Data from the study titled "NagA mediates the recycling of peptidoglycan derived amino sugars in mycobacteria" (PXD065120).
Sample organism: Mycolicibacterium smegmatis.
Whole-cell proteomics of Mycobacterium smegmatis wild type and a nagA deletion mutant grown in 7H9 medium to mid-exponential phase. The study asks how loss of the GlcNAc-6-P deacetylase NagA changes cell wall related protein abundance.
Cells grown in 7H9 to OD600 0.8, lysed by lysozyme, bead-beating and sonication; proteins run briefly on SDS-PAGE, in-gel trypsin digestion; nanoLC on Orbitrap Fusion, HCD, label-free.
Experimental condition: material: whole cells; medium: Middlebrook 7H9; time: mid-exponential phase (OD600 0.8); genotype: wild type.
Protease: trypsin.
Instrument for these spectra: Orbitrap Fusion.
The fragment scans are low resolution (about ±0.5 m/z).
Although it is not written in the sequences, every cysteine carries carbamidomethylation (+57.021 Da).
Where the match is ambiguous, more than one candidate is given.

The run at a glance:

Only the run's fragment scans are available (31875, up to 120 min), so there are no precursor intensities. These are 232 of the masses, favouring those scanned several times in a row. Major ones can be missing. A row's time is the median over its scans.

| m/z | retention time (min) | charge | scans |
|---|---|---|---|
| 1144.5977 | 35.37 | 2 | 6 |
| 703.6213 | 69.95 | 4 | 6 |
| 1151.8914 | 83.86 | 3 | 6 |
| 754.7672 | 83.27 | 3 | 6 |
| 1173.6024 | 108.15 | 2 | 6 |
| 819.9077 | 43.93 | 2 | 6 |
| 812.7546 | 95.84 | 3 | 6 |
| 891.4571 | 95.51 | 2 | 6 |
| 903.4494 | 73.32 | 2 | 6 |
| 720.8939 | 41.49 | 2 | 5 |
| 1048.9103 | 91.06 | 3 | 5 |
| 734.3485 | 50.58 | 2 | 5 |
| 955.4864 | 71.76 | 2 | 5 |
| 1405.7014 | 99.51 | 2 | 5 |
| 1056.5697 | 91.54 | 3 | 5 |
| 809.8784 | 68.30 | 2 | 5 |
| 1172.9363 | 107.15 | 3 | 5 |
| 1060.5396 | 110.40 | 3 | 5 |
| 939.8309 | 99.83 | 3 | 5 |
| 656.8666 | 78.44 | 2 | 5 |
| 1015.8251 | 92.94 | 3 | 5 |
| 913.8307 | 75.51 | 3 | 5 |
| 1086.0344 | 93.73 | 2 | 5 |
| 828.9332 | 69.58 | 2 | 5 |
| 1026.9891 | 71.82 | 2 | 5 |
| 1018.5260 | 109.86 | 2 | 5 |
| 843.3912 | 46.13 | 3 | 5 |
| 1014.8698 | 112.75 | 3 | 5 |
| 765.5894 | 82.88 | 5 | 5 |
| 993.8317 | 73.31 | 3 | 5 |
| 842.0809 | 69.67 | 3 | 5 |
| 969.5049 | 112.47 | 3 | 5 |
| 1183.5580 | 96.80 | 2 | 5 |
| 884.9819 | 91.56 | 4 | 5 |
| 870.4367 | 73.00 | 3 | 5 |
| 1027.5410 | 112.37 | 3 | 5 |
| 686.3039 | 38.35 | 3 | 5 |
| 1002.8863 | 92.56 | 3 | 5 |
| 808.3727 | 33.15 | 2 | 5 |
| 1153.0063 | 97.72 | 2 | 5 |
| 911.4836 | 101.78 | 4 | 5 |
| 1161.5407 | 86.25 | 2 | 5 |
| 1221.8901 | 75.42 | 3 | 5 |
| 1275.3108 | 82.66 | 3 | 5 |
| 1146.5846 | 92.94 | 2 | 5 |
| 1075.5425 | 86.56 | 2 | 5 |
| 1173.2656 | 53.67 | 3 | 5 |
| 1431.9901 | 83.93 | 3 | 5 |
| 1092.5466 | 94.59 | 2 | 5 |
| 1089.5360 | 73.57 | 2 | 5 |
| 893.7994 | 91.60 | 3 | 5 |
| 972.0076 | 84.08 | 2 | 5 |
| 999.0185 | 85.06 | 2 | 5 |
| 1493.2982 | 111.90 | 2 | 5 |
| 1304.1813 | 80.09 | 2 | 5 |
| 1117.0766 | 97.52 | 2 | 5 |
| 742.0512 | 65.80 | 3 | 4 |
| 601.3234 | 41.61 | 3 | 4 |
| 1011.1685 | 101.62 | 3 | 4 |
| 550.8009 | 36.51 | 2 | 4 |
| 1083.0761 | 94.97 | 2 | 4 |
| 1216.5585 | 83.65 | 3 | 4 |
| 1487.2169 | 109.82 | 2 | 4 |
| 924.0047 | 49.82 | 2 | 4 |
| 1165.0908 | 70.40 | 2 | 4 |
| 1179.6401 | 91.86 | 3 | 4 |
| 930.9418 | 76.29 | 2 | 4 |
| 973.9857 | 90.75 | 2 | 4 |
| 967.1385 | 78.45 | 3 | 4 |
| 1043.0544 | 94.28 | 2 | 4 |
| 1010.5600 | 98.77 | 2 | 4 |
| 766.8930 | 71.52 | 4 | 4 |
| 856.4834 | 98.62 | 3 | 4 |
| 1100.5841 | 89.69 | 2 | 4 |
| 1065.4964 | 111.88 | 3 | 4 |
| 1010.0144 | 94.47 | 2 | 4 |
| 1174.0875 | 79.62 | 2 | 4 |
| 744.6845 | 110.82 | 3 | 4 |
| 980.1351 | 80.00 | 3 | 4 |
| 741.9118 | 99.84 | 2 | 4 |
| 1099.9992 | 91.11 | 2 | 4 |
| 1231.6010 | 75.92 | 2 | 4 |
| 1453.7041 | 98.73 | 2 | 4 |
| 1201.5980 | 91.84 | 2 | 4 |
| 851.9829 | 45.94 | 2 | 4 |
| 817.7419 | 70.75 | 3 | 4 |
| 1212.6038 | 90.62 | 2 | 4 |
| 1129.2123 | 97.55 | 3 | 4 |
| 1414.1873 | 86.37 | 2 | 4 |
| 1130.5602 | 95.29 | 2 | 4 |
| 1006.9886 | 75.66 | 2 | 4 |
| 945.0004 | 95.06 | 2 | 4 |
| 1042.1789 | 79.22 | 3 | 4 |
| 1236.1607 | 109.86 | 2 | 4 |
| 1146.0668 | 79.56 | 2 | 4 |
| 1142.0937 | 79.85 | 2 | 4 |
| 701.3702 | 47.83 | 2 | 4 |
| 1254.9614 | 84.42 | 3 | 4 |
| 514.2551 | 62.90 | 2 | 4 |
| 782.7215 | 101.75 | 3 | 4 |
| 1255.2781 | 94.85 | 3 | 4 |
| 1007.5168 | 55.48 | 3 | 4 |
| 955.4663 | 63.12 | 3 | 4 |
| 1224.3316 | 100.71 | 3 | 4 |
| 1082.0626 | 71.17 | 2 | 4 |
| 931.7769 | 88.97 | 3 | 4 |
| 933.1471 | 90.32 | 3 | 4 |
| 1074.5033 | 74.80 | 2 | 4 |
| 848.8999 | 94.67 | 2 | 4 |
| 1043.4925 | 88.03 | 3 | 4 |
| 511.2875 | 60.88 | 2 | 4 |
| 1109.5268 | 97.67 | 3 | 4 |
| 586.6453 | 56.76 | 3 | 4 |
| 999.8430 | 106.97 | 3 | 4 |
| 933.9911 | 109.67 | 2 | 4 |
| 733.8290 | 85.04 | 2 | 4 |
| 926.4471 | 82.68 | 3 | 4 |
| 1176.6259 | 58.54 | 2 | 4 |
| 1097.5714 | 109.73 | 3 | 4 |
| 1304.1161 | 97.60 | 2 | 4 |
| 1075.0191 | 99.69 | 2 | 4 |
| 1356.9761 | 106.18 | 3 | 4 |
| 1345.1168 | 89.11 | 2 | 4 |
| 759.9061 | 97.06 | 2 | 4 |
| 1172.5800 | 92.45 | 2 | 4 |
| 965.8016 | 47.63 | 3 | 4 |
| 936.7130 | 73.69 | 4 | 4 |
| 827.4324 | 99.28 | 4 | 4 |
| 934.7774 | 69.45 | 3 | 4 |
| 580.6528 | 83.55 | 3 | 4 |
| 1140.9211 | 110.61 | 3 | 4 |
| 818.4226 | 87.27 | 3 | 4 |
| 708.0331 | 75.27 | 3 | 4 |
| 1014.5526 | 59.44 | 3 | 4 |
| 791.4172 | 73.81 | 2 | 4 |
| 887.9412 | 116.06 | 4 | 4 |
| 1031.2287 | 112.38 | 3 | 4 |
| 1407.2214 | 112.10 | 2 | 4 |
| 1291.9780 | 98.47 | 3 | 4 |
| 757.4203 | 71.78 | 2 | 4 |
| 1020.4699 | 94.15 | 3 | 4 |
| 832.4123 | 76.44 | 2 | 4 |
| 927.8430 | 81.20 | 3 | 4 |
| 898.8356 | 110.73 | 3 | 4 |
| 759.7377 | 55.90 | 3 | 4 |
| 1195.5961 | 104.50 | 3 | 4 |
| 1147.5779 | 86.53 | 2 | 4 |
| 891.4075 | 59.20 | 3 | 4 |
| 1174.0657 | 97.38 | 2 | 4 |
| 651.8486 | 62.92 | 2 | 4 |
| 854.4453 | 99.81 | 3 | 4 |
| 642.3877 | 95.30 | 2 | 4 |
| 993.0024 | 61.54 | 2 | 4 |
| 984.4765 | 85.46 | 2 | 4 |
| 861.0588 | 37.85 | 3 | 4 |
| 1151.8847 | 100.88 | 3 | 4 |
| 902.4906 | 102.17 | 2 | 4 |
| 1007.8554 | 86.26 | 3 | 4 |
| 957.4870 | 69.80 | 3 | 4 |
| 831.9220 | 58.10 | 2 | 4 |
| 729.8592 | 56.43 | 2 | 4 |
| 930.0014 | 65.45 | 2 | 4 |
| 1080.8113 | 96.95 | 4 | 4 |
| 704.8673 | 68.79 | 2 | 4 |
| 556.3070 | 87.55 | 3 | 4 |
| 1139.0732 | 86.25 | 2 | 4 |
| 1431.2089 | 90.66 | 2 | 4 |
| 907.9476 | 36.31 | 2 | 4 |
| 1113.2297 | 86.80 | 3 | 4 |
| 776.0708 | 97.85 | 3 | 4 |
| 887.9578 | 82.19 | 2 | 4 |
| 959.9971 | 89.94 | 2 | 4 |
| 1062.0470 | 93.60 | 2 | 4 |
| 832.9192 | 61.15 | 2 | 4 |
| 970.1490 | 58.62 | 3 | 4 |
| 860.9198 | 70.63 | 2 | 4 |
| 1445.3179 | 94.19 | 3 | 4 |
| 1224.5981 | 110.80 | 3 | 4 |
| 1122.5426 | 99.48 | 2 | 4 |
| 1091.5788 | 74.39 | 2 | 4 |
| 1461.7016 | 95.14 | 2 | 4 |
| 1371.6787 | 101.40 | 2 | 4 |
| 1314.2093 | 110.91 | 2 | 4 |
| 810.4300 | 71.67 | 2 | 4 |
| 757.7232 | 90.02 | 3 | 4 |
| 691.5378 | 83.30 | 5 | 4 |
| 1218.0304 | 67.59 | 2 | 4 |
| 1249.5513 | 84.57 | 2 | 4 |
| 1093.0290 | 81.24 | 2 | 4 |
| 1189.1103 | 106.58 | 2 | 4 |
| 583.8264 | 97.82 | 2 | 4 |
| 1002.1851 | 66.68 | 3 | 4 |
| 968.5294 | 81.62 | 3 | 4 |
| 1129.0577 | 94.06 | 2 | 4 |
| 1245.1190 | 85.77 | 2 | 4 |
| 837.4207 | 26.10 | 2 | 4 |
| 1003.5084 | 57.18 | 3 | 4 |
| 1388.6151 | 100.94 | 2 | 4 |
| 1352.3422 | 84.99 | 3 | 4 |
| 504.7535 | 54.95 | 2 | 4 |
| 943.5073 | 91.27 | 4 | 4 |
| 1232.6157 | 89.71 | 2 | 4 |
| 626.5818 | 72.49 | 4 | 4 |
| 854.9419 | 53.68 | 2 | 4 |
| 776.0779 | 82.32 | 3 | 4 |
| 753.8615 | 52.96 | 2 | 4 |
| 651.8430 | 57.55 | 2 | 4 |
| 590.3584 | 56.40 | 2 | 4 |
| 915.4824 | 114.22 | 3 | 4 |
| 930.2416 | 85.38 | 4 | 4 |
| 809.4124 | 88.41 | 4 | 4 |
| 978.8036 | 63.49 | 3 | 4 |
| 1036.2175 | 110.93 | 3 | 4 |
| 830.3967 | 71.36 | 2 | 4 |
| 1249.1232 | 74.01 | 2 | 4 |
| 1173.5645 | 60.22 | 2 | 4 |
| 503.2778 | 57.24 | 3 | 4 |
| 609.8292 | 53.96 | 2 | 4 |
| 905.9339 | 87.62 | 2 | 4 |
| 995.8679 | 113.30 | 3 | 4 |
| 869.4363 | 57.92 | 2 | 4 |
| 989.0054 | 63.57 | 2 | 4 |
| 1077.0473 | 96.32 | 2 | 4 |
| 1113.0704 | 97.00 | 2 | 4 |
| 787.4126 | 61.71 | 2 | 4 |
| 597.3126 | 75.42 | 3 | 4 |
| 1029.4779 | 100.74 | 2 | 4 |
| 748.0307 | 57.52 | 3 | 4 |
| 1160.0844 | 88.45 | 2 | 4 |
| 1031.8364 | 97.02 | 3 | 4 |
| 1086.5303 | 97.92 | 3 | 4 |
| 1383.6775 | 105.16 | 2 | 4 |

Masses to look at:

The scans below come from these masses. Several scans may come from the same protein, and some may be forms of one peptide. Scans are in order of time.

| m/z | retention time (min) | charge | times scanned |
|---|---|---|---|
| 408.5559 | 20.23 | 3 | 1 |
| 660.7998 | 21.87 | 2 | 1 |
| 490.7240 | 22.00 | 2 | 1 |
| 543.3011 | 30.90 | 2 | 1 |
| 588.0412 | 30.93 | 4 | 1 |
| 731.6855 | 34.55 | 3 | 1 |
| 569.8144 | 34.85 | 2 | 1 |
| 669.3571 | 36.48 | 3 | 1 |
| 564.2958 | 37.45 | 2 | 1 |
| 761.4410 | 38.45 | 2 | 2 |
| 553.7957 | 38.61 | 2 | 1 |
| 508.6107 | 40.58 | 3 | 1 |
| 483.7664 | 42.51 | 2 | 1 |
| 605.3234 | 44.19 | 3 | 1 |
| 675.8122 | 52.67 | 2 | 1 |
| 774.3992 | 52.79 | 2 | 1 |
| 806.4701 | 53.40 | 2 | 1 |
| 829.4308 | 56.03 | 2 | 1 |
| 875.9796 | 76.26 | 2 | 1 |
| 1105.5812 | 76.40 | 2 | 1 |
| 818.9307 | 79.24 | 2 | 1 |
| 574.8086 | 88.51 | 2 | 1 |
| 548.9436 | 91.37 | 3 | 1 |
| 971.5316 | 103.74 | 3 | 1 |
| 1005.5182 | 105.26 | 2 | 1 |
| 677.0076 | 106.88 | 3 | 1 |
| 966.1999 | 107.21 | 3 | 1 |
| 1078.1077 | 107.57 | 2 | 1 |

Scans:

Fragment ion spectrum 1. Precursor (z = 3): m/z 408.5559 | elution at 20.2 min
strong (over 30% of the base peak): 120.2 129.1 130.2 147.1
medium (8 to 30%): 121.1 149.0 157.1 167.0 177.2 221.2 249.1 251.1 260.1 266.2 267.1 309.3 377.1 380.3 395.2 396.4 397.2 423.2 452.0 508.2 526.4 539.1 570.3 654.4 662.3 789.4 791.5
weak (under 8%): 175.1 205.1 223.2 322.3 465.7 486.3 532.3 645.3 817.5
Best match: FGVEHKEHIK
Probability correct: 99%
Protein: Transcription-repair-coupling factor (mfd, A0R3C5)
Matched peaks:
147.1: y1 +K
260.1: y2 +I
526.4: y4 +EH
654.4: y5 +K
791.5: y6 +H
539.1: y9^2 +GVE
205.1: b2 +FG
570.3: b5 +VEH
322.3: b8^3 +KEH
129.1: y1-18
380.3: y3-17
508.2: y4-18
452.0: y7-18^2
177.2: a2
120.2: imm F

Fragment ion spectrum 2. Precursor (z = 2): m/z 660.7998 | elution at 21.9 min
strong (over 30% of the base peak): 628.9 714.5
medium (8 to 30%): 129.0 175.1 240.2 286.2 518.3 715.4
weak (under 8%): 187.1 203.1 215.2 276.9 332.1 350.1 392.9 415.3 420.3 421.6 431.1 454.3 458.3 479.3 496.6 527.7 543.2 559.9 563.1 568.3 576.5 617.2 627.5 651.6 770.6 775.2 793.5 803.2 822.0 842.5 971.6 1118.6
Best match: SDM(ox)EKPVPMDR
Probability correct: 99%
Protein: Transcription-repair-coupling factor (mfd, A0R3C5)
Matched peaks:
518.3: y4
714.5: y6 +PV
842.5: y7 +K
971.6: y8 +E
559.9: y9^2 +M(ox)
203.1: b2 +SD
350.1: b3 +M(ox)
479.3: b4 +E
332.1: b3-18
175.1: y1 or a2
715.4: y6 M+1

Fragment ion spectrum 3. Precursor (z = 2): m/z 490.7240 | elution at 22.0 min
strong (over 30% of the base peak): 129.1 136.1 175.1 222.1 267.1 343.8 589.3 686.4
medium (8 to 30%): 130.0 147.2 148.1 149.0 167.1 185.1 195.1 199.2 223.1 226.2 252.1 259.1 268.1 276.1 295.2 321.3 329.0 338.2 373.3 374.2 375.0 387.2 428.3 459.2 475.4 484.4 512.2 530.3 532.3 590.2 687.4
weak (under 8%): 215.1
Best match: MYPGGHYR
Probability correct: 99%
Protein: Transcription-repair-coupling factor (mfd, A0R3C5)
Matched peaks:
175.1: y1 +R
338.2: y2 +Y
532.3: y4 +GH
589.3: y5 +G
686.4: y6 +P
343.8: y6^2
295.2: b2 +MY
374.2: b3-18
267.1: a2
136.1: imm Y
590.2: y5 M+1
687.4: y6 M+1

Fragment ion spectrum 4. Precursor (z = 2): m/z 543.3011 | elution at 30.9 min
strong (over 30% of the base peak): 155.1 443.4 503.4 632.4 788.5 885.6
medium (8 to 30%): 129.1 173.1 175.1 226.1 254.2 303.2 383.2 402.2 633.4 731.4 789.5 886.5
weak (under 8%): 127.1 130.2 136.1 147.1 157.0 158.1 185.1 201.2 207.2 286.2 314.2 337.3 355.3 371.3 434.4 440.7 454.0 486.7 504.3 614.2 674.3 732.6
Best match: LSPGVETVGAR
Probability correct: 99%
Protein: Transcription-repair-coupling factor (mfd, A0R3C5)
Matched peaks:
175.1: y1 +R
303.2: y3 +GA
402.2: y4 +V
503.4: y5 +T
632.4: y6 +E
731.4: y7 +V
788.5: y8 +G
885.6: y9 +P
443.4: y9^2
201.2: b2 +LS
355.3: b4 +PG
286.2: y3-17
337.3: b4-18
173.1: a2
504.3: y5 M+1
633.4: y6 M+1
732.6: y7 M+1
789.5: y8 M+1
886.5: y9 M+1

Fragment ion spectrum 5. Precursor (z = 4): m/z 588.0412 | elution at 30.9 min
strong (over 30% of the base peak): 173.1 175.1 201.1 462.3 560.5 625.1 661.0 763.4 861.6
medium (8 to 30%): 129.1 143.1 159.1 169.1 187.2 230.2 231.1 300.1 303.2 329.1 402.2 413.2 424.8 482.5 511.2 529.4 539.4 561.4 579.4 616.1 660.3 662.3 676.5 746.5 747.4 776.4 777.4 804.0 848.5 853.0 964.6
Best match: TVVSAAVDDGDAEGVDATHHVKR
Probability correct: 99%
Protein: UspA (MSMEI_4260, I7GBZ6)
Matched peaks:
175.1: y1 +R
303.2: y2 +K
402.2: y3 +V
539.4: y4 +H
676.5: y5 +H
777.4: y6 +T
848.5: y7 +A
424.8: y7^2
482.5: y8^2 +D
560.5: y10^2 +GV
625.1: y11^2 +E
660.3: y12^2 +A
746.5: y14^2 +GD
804.0: y15^2 +D
861.6: y16^2 +D
201.1: b2 +TV
300.1: b3 +V
529.4: b6 +SAA
511.2: b6-18
173.1: a2
616.1: b13^2 or y11-18^2

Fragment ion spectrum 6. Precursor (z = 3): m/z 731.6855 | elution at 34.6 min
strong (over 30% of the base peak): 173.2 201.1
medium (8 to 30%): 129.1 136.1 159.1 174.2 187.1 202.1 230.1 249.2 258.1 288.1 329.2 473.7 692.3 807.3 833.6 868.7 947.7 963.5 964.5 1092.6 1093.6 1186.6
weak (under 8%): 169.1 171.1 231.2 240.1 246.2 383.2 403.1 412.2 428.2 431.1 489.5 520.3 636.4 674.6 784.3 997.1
Against scan 5, this peptide measures about 156.10 Da lighter. Recurring here: that scan's b2. Shifted by that mass: scan 5's y3 to 246.2 (y2 here), y4 to 383.2 (y3 here), y5 to 520.3 (y4 here), y7 to 692.3 (y6 here).
Best match: TVVSAAVDDGDAEGVDATHHVK
Probability correct: 90%
Protein: UspA (MSMEI_4260, I7GBZ6)
Matched peaks:
246.2: y2 +VK
383.2: y3 +H
520.3: y4 +H
692.3: y6 +AT
807.3: y7 +D
963.5: y9 +GV
1092.6: y10 +E
868.7: y17^2
947.7: y19^2 +SA
997.1: y20^2 +V
201.1: b2 +TV
129.1: y1-18
173.2: a2
964.5: y9 M+1

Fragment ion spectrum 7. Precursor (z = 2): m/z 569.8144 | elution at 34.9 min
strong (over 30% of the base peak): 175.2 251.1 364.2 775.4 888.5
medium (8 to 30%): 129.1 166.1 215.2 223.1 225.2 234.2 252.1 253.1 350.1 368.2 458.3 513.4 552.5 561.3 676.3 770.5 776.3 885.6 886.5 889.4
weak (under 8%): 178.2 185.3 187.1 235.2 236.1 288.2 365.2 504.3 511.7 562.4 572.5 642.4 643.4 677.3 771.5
Best match: LHLVDTVADR
Probability correct: 99%
Protein: 6-phosphogluconate dehydrogenase NAD-binding (3-hydroxyisobutyrate dehydrogenase) (MSMEI_4024, I7G4F3)
Matched peaks:
175.2: y1 +R
561.3: y5
676.3: y6 +D
775.4: y7 +V
888.5: y8 +L
513.4: y9^2 +H
251.1: b2 +LH
364.2: b3 +L
504.3: y9-18^2
223.1: a2
365.2: b3 M+1
562.4: y5 M+1
677.3: y6 M+1
776.3: y7 M+1
889.4: y8 M+1

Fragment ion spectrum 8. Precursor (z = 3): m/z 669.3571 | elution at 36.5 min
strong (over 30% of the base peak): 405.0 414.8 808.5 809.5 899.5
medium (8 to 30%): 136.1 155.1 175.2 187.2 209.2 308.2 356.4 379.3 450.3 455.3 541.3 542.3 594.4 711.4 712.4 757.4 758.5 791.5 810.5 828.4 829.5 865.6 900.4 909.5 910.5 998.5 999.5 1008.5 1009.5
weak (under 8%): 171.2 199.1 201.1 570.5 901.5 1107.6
Best match: AHVATGGYAAVVTPGIGTAHR
Probability correct: 99%
Protein: Transcription-repair-coupling factor (mfd, A0R3C5)
Matched peaks:
175.2: y1 +R
541.3: y5
711.4: y7 +GI
356.4: y7^2
808.5: y8 +P
405.0: y8^2
909.5: y9 +T
455.3: y9^2
1008.5: y10 +V
1107.6: y11 +V
209.2: b2 +AH
308.2: b3 +V
379.3: b4 +A
594.4: b7 +TGG
757.4: b8 +Y
828.4: b9 +A
414.8: b9^2
450.3: b10^2 +A
998.5: b11 +V
791.5: y8-17
899.5: b10 or y19^2
136.1: imm Y
542.3: y5 M+1
712.4: y7 M+1
758.5: b8 M+1
809.5: y8 M+1
829.5: b9 M+1
910.5: y9 M+1
999.5: b11 M+1
1009.5: y10 M+1

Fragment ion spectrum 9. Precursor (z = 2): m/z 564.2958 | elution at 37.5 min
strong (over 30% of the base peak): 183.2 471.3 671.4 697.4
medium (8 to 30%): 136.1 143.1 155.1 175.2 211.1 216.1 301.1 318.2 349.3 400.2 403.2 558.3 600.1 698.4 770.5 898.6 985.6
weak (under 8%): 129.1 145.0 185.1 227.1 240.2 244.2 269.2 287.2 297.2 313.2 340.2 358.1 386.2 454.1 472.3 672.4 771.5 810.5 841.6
Best match: YGPLPEPAQR
Probability correct: 99%
Protein: Transcription-repair-coupling factor (mfd, A0R3C5)
Matched peaks:
175.2: y1 +R
471.3: y4 +PAQ
697.4: y6 +PE
349.3: y6^2
810.5: y7 +L
318.2: b3 +YGP
340.2: y6-18^2
403.2: a4
301.1: b3-17 or y5^2
472.3: y4 M+1
698.4: y6 M+1

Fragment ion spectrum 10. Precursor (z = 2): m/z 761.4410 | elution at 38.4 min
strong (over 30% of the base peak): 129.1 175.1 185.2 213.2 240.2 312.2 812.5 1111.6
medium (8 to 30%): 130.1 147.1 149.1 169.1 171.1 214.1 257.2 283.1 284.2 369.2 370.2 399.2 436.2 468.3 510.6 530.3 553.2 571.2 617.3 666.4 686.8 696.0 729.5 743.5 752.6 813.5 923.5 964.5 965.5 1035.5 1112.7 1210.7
Best match: VIVVGNQPGQAQAIK
Probability correct: 99%
Protein: 6-phosphogluconate dehydrogenase NAD-binding (3-hydroxyisobutyrate dehydrogenase) (MSMEI_4024, I7G4F3)
Matched peaks:
147.1: y1 +K
530.3: y5
812.5: y8 +PGQ
1111.6: y11 +GNQ
1210.7: y12 +V
213.2: b2 +VI
312.2: b3 +V
468.3: b5 +VG
129.1: y1-18
923.5: y9-17
185.2: a2
284.2: a3
752.6: prec-18^2
813.5: y8 M+1
1112.7: y11 M+1

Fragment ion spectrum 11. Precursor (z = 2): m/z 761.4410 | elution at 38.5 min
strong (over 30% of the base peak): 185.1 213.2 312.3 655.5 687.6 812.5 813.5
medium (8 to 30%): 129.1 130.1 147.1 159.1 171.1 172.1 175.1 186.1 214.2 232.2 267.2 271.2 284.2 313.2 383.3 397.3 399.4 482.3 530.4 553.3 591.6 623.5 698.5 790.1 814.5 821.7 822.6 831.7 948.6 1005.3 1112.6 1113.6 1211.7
The same precursor as scan 10 and at about the same time. The peaks in common include scan 10's b2, b3, y1, y5 and y8.
Best match: VIVVGNQPGQAQAIK
Probability correct: 90%
Protein: 6-phosphogluconate dehydrogenase NAD-binding (3-hydroxyisobutyrate dehydrogenase) (MSMEI_4024, I7G4F3)
Matched peaks:
147.1: y1 +K
530.4: y5
812.5: y8 +PGQ
655.5: y13^2
213.2: b2 +VI
312.3: b3 +V
129.1: y1-18
698.5: y7-17
185.1: a2
284.2: a3
383.3: a4

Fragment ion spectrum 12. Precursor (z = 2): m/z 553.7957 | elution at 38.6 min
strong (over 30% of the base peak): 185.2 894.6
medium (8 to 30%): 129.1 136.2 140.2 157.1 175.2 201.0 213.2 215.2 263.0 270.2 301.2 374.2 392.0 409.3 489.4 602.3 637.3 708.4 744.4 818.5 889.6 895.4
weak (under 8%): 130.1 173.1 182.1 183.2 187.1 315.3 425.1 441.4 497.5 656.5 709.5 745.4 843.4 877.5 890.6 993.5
Best match: LVGEAVEAYR
Probability correct: 99%
Protein: Transcription-repair-coupling factor (mfd, A0R3C5)
Matched peaks:
175.2: y1 +R
409.3: y3 +AY
637.3: y5 +VE
708.4: y6 +A
894.6: y8 +GE
993.5: y9 +V
497.5: y9^2
213.2: b2 +LV
270.2: b3 +G
157.1: y1-18
877.5: y8-17
185.2: a2
136.2: imm Y
709.5: y6 M+1
895.4: y8 M+1

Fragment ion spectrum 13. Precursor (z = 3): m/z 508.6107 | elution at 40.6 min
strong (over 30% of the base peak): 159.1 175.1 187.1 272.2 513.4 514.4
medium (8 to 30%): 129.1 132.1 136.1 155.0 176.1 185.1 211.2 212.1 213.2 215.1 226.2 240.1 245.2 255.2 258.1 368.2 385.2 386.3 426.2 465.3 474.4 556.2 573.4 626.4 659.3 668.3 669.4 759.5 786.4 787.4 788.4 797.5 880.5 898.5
Best match: LARPDDETLGAPLR
Probability correct: 99%
Protein: Transcription-repair-coupling factor (mfd, A0R3C5)
Matched peaks:
175.1: y1 +R
385.2: y3 +PL
513.4: y5 +GA
626.4: y6 +L
185.1: b2 +LA
668.3: b6
898.5: b8 +ET
368.2: y3-17
514.4: y5 M+1
669.4: b6 M+1

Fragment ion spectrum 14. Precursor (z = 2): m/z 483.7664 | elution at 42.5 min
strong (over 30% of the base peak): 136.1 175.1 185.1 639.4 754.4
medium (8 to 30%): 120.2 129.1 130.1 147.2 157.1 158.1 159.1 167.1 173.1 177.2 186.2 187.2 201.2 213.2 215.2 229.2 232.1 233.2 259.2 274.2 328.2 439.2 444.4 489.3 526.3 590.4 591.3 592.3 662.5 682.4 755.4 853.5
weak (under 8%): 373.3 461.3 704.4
Best match: LVDLSYTR
Probability correct: 99%
Protein: Transcription-repair-coupling factor (mfd, A0R3C5)
Matched peaks:
175.1: y1 +R
439.2: y3 +YT
526.3: y4 +S
639.4: y5 +L
754.4: y6 +D
853.5: y7 +V
213.2: b2 +LV
328.2: b3 +D
157.1: y1-18
158.1: y1-17
259.2: y2-17
185.1: a2
136.1: imm Y
755.4: y6 M+1

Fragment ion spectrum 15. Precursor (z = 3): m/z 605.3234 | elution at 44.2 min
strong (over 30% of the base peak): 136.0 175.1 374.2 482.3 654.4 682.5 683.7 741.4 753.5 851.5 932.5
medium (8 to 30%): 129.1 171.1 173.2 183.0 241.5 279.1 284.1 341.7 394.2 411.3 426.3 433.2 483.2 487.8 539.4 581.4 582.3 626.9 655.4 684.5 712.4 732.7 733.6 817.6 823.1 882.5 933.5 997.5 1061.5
Best match: RVIGLDYDEATVAHVR
Probability correct: 99%
Protein: Probable S-adenosylmethionine-dependent methyltransferase MSMEG_2350/MSMEI_2290 (MSMEG_2350, A0QUV5)
Matched peaks:
175.1: y1 +R
411.3: y3 +HV
482.3: y4 +A
581.4: y5 +V
682.5: y6 +T
341.7: y6^2
753.5: y7 +A
882.5: y8 +E
997.5: y9 +D
426.3: b4
539.4: b5 +L
654.4: b6 +D
817.6: b7 +Y
932.5: b8 +D
1061.5: b9 +E
394.2: y3-17
136.0: imm Y
483.2: y4 M+1
655.4: b6 M+1
933.5: b8 M+1

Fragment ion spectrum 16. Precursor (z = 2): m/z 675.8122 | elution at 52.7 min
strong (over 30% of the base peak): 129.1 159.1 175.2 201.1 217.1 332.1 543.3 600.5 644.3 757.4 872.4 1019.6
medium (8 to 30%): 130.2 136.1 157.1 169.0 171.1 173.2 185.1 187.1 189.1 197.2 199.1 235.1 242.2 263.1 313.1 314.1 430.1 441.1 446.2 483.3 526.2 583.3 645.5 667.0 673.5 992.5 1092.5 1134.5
Best match: TDDFDLTPAAER
Probability correct: 99%
Protein: Probable S-adenosylmethionine-dependent methyltransferase MSMEG_2350/MSMEI_2290 (MSMEG_2350, A0QUV5)
Matched peaks:
175.2: y1 +R
446.2: y4 +AAE
543.3: y5 +P
644.3: y6 +T
757.4: y7 +L
872.4: y8 +D
1019.6: y9 +F
1134.5: y10 +D
217.1: b2 +TD
332.1: b3 +D
157.1: y1-18
526.2: y5-17
199.1: b2-18
314.1: b3-18
189.1: a2
667.0: prec-18^2
645.5: y6 M+1

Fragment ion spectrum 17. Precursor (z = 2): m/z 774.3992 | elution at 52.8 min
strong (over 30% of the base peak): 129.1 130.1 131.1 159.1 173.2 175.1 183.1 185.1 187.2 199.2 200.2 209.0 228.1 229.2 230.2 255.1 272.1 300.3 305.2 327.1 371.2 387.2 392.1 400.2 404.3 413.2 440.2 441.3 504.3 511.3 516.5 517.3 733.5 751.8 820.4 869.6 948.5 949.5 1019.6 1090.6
Best match: SALDAAAQSTDIVGTK
Probability correct: 99%
Protein: Amidohydrolase 2 (MSMEG_0362, A0QPD7)
Matched peaks:
305.2: y3 +GTK
404.3: y4 +V
517.3: y5 +I
733.5: y7 +TD
820.4: y8 +S
948.5: y9 +Q
1019.6: y10 +A
1090.6: y11 +A
159.1: b2 +SA
272.1: b3 +L
387.2: b4 +D
129.1: y1-18
440.2: b5-18
511.3: b6-18
949.5: y9 M+1

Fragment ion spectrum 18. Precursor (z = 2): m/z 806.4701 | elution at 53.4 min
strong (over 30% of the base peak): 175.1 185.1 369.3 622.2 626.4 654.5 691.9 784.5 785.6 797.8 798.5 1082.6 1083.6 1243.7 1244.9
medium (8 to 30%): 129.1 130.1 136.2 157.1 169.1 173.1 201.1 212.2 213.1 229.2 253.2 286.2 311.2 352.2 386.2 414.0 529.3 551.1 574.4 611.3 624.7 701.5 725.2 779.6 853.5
Best match: VLRPGGVFLVSTPNR
Probability correct: 90%
Protein: Probable S-adenosylmethionine-dependent methyltransferase MSMEG_2350/MSMEI_2290 (MSMEG_2350, A0QUV5)
Matched peaks:
175.1: y1 +R
386.2: y3 +PN
574.4: y5 +ST
1243.7: y12
622.2: y12^2
213.1: b2 +VL
369.3: b3 +R
414.0: b8^2
157.1: y1-18
352.2: b3-17
185.1: a2
797.8: prec-18^2

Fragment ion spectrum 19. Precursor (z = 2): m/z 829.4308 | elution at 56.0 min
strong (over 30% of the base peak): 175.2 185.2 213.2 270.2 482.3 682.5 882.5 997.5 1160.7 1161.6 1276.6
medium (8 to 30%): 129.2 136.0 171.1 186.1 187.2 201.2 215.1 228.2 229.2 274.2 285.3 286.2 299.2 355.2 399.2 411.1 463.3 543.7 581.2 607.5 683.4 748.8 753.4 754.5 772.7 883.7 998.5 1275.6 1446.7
Relative to scan 15, the neutral mass is about 156.10 Da lighter. Shared peaks include that scan's y1, y3, y4, y6, y7, y8 and y9. Moved by the same mass: that scan's b4 to 270.2 (b3 here).
Best match: VIGLDYDEATVAHVR
Probability correct: 99%
Protein: Probable S-adenosylmethionine-dependent methyltransferase MSMEG_2350/MSMEI_2290 (MSMEG_2350, A0QUV5)
Matched peaks:
175.2: y1 +R
274.2: y2 +V
411.1: y3 +H
482.3: y4 +A
682.5: y6 +TV
753.4: y7 +A
882.5: y8 +E
997.5: y9 +D
1160.7: y10 +Y
1275.6: y11 +D
213.2: b2 +VI
270.2: b3 +G
185.2: a2
581.2: y5 or y10^2
136.0: imm Y
683.4: y6 M+1
754.5: y7 M+1
883.7: y8 M+1
998.5: y9 M+1

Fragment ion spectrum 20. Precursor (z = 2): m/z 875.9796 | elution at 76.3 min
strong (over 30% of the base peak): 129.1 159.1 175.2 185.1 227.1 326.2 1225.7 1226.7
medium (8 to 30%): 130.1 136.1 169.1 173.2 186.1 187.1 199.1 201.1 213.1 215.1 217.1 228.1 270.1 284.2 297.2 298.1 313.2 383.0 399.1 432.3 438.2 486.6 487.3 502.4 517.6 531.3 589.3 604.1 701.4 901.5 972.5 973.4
Best match: SIPEVPVQTVVAVPCR
Probability correct: 99%
Protein: Transcription-repair-coupling factor (mfd, A0R3C5)
Matched peaks:
175.2: y1 +R
432.3: y3 +PC
531.3: y4 +V
701.4: y6 +VA
901.5: y8 +TV
1225.7: y11 +PVQ
201.1: b2 +SI
298.1: b3 +P
173.2: a2
270.1: a3
399.1: a4
1226.7: y11 M+1

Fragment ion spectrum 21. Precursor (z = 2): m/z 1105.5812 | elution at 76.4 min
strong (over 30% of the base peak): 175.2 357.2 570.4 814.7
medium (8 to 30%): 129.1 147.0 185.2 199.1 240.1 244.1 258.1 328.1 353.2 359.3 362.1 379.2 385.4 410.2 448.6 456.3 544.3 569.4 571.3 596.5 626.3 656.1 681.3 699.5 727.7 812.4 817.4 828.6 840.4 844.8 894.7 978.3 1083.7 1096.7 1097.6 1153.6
Best match: VVEQLGEADTAATILEPGTAPK
Probability correct: 99%
Protein: Transcription-repair-coupling factor (mfd, A0R3C5)
Matched peaks:
147.0: y1 +K
244.1: y2 +P
570.4: y6
812.4: y8 +LE
1097.6: y11 +ATI
199.1: b2 +VV
328.1: b3 +E
456.3: b4 +Q
569.4: b5 +L
626.3: b6 +G
129.1: y1-18
681.3: y7-18
1096.7: prec-18^2
571.3: y6 M+1

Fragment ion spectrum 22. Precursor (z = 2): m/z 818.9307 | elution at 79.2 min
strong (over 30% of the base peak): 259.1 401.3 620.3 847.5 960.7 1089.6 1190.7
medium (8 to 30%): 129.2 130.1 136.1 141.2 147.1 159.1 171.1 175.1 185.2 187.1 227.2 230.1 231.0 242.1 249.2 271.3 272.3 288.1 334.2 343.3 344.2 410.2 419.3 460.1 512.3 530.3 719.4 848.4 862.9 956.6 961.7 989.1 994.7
Best match: EFGITEIGAVSASTVR
Probability correct: 99%
Protein: Transcription-repair-coupling factor (mfd, A0R3C5)
Matched peaks:
175.1: y1 +R
620.3: y6
719.4: y7 +V
847.5: y9 +GA
960.7: y10 +I
1089.6: y11 +E
1190.7: y12 +T
334.2: b3 +EFG
259.1: b2-18
530.3: b5-18
249.2: a2
419.3: a4
848.4: y9 M+1
961.7: y10 M+1

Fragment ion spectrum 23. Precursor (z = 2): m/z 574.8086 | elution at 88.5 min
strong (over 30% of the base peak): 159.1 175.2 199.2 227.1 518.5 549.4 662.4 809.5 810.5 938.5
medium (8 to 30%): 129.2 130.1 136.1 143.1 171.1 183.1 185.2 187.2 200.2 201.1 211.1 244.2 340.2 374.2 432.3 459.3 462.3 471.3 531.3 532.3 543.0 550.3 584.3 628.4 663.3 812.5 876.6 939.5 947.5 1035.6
Best match: LPEFLSWTR
Probability correct: 99%
Protein: O-ureido-D-serine cyclo-ligase (MSMEI_3028, I7G1A1)
Matched peaks:
175.2: y1 +R
462.3: y3 +WT
549.4: y4 +S
662.4: y5 +L
809.5: y6 +F
938.5: y7 +E
1035.6: y8 +P
518.5: y8^2
211.1: b2 +LP
340.2: b3 +E
531.3: y4-18
183.1: a2
459.3: a4
159.1: imm W
550.3: y4 M+1
663.3: y5 M+1
810.5: y6 M+1
939.5: y7 M+1

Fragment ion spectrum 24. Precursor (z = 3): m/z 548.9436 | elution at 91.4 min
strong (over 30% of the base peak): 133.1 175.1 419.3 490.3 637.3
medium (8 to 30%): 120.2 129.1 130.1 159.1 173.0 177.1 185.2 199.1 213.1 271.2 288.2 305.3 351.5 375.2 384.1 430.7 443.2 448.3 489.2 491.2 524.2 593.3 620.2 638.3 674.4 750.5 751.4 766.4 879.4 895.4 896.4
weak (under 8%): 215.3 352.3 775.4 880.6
Best match: GSQHNLEEIFAMLR
Probability correct: 99%
Protein: Transcription-repair-coupling factor (mfd, A0R3C5)
Matched peaks:
175.1: y1 +R
288.2: y2 +L
419.3: y3 +M
490.3: y4 +A
750.5: y6 +IF
879.4: y7 +E
524.2: b5
766.4: b7 +LE
384.1: b7^2
895.4: b8 +E
448.3: b8^2
271.2: y2-17
637.3: y5 or b6
120.2: imm F
491.2: y4 M+1
751.4: y6 M+1
880.6: y7 M+1
896.4: b8 M+1

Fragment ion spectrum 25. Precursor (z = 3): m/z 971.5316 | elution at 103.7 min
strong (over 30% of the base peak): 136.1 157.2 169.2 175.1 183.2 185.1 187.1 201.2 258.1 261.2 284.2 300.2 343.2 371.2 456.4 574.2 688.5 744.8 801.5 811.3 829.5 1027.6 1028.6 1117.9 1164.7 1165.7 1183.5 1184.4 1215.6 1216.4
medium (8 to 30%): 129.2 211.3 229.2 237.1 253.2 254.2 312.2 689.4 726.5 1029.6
Best match: LAEGIPVDGM(ox)EALLPLLHPIEPTTLTR
Probability correct: 90%
Protein: Transcription-repair-coupling factor (mfd, A0R3C5)
Matched peaks:
175.1: y1 +R
688.5: y6
1027.6: y9 +PIE
1164.7: y10 +H
744.8: y13^2 +PLL
801.5: y14^2 +L
1215.6: y22^2
185.1: b2 +LA
371.2: b4 +EG
157.2: a2 or y1-18
1165.7: y10 M+1

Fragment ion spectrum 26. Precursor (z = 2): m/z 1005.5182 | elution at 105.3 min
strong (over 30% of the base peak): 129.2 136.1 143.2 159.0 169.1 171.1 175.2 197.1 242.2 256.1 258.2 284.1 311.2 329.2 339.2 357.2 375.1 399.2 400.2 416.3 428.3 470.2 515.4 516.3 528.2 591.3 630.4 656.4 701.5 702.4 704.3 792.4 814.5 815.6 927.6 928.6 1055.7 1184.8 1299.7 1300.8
Best match: AVADAPWDEQLLADVAAVR
Probability correct: 99%
Protein: Probable S-adenosylmethionine-dependent methyltransferase MSMEG_2350/MSMEI_2290 (MSMEG_2350, A0QUV5)
Matched peaks:
175.2: y1 +R
416.3: y4 +AAV
515.4: y5 +V
630.4: y6 +D
701.5: y7 +A
814.5: y8 +L
927.6: y9 +L
1055.7: y10 +Q
1184.8: y11 +E
1299.7: y12 +D
171.1: b2 +AV
242.2: b3 +A
357.2: b4 +D
428.3: b5 +A
256.1: y2-18
339.2: b4-18
143.2: a2
329.2: a4
159.0: imm W
516.3: y5 M+1
815.6: y8 M+1
928.6: y9 M+1
1300.8: y12 M+1

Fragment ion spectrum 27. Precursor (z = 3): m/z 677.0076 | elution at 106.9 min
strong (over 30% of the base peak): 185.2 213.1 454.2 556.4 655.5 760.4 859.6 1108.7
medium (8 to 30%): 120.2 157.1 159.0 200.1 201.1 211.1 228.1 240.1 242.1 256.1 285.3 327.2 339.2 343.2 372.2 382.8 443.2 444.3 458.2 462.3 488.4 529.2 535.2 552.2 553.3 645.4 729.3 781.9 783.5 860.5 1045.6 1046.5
Best match: LAAAADDDAVASVVDELIDR
Probability correct: 90%
Protein: Transcription-repair-coupling factor (mfd, A0R3C5)
Matched peaks:
645.4: y5
760.4: y6 +D
859.6: y7 +V
1045.6: y9 +SV
185.2: b2 +LA
256.1: b3 +A
327.2: b4 +A
157.1: a2 or y1-18
860.5: y7 M+1
1046.5: y9 M+1

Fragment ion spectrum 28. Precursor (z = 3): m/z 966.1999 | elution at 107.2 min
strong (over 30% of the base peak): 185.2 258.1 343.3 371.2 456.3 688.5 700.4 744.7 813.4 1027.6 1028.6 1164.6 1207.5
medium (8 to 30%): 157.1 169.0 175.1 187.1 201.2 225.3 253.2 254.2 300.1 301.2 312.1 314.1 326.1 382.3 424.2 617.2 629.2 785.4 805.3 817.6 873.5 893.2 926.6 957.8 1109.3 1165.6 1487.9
Compared with scan 25, the neutral mass is about 16.00 Da lighter. The peaks in common include scan 25's b2, b4, y1, y6, y9, y10 and y13^2. Shifted by that mass, divided by the ion's charge: scan 25's y22^2 to 1207.5.
Best match: LAEGIPVDGMEALLPLLHPIEPTTLTR
Probability correct: 99%
Protein: Transcription-repair-coupling factor (mfd, A0R3C5)
Matched peaks:
175.1: y1 +R
688.5: y6
817.6: y7 +E
1027.6: y9 +PI
1164.6: y10 +H
1487.9: y13 +PLL
744.7: y13^2
893.2: y16^2 +ALL
957.8: y17^2 +E
1109.3: y20^2 +DGM
1207.5: y22^2 +PV
805.3: y22^3
185.2: b2 +LA
314.1: b3 +E
371.2: b4 +G
926.6: b18-18^2
343.3: a4
456.3: a5
157.1: a2 or y1-18
1028.6: y9 M+1

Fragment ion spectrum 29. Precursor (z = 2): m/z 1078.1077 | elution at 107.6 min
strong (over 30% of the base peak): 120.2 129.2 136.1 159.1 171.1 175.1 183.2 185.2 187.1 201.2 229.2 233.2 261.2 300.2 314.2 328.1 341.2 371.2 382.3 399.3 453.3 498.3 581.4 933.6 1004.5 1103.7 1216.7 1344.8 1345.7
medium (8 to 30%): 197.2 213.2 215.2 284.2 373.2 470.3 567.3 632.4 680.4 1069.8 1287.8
Best match: VANNVLSLGALVATAEATAITR
Probability correct: 99%
Protein: 6-phosphogluconate dehydrogenase NAD-binding (3-hydroxyisobutyrate dehydrogenase) (MSMEI_4024, I7G4F3)
Matched peaks:
175.1: y1 +R
632.4: y6
933.6: y9 +TAE
1004.5: y10 +A
1103.7: y11 +V
1216.7: y12 +L
1287.8: y13 +A
1344.8: y14 +G
171.1: b2 +VA
399.3: b4 +NN
498.3: b5 +V
680.4: b7-18
470.3: a5
371.2: a4 or y3-18
1345.7: y14 M+1

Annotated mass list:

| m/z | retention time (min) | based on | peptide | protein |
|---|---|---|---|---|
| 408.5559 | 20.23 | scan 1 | FGVEHKEHIK | mfd |
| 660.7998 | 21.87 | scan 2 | SDM(ox)EKPVPMDR | mfd |
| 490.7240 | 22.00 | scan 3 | MYPGGHYR | mfd |
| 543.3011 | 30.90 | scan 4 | LSPGVETVGAR | mfd |
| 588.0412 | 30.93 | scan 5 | TVVSAAVDDGDAEGVDATHHVKR | UspA (I7GBZ6) |
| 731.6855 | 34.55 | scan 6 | TVVSAAVDDGDAEGVDATHHVK | UspA (I7GBZ6) |
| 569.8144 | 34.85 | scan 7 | LHLVDTVADR | 6-phosphogluconate dehydrogenase NAD-binding (3-hydroxyisobutyrate dehydrogenase) (I7G4F3) |
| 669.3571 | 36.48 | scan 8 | AHVATGGYAAVVTPGIGTAHR | mfd |
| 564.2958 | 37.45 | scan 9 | YGPLPEPAQR | mfd |
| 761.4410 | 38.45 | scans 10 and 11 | VIVVGNQPGQAQAIK | 6-phosphogluconate dehydrogenase NAD-binding (3-hydroxyisobutyrate dehydrogenase) (I7G4F3) |
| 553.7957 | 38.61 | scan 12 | LVGEAVEAYR | mfd |
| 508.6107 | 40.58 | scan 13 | LARPDDETLGAPLR | mfd |
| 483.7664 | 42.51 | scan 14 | LVDLSYTR | mfd |
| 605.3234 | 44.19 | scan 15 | RVIGLDYDEATVAHVR | MSMEG_2350 |
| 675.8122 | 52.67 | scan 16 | TDDFDLTPAAER | MSMEG_2350 |
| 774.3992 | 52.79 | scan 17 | SALDAAAQSTDIVGTK | Amidohydrolase 2 (A0QPD7) |
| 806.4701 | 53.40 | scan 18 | VLRPGGVFLVSTPNR | MSMEG_2350 |
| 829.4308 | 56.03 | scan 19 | VIGLDYDEATVAHVR | MSMEG_2350 |
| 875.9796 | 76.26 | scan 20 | SIPEVPVQTVVAVPCR | mfd |
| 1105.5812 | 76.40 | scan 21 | VVEQLGEADTAATILEPGTAPK | mfd |
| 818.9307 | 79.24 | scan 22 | EFGITEIGAVSASTVR | mfd |
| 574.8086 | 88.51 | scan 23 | LPEFLSWTR | O-ureido-D-serine cyclo-ligase (I7G1A1) |
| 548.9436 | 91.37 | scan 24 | GSQHNLEEIFAMLR | mfd |
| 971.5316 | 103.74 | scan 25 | LAEGIPVDGM(ox)EALLPLLHPIEPTTLTR | mfd |
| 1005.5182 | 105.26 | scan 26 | AVADAPWDEQLLADVAAVR | MSMEG_2350 |
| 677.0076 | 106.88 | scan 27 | LAAAADDDAVASVVDELIDR | mfd |
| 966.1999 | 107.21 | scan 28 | LAEGIPVDGMEALLPLLHPIEPTTLTR | mfd |
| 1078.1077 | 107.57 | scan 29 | VANNVLSLGALVATAEATAITR | 6-phosphogluconate dehydrogenase NAD-binding (3-hydroxyisobutyrate dehydrogenase) (I7G4F3) |

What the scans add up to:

- Scans 1, 2, 3, 4, 8, 9, 12, 13, 14, 20, 21, 22, 24, 25, 27 and 28: 15 peptides of Transcription-repair-coupling factor (mfd, A0R3C5). These scans cover residues 101-111, 118-131, 171-178, 228-243, 280-306, 403-459, 656-666, 776-785, 1020-1029, 1074-1103, 1116-1131 and 1148-1155 of its 1215 residues.
- Scans 5 and 6: 2 peptides of UspA (MSMEI_4260, I7GBZ6). These scans cover residues 189-211 of its 272 residues.
- Scans 7, 10, 11 and 29: 3 peptides of 6-phosphogluconate dehydrogenase NAD-binding (3-hydroxyisobutyrate dehydrogenase) (MSMEI_4024, I7G4F3). These scans cover residues 28-37 and 158-194 of its 299 residues.
- Scans 15, 16, 18, 19 and 26: 5 peptides of Probable S-adenosylmethionine-dependent methyltransferase MSMEG_2350/MSMEI_2290 (MSMEG_2350, A0QUV5). These scans cover residues 69-84, 132-146 and 212-242 of its 257 residues.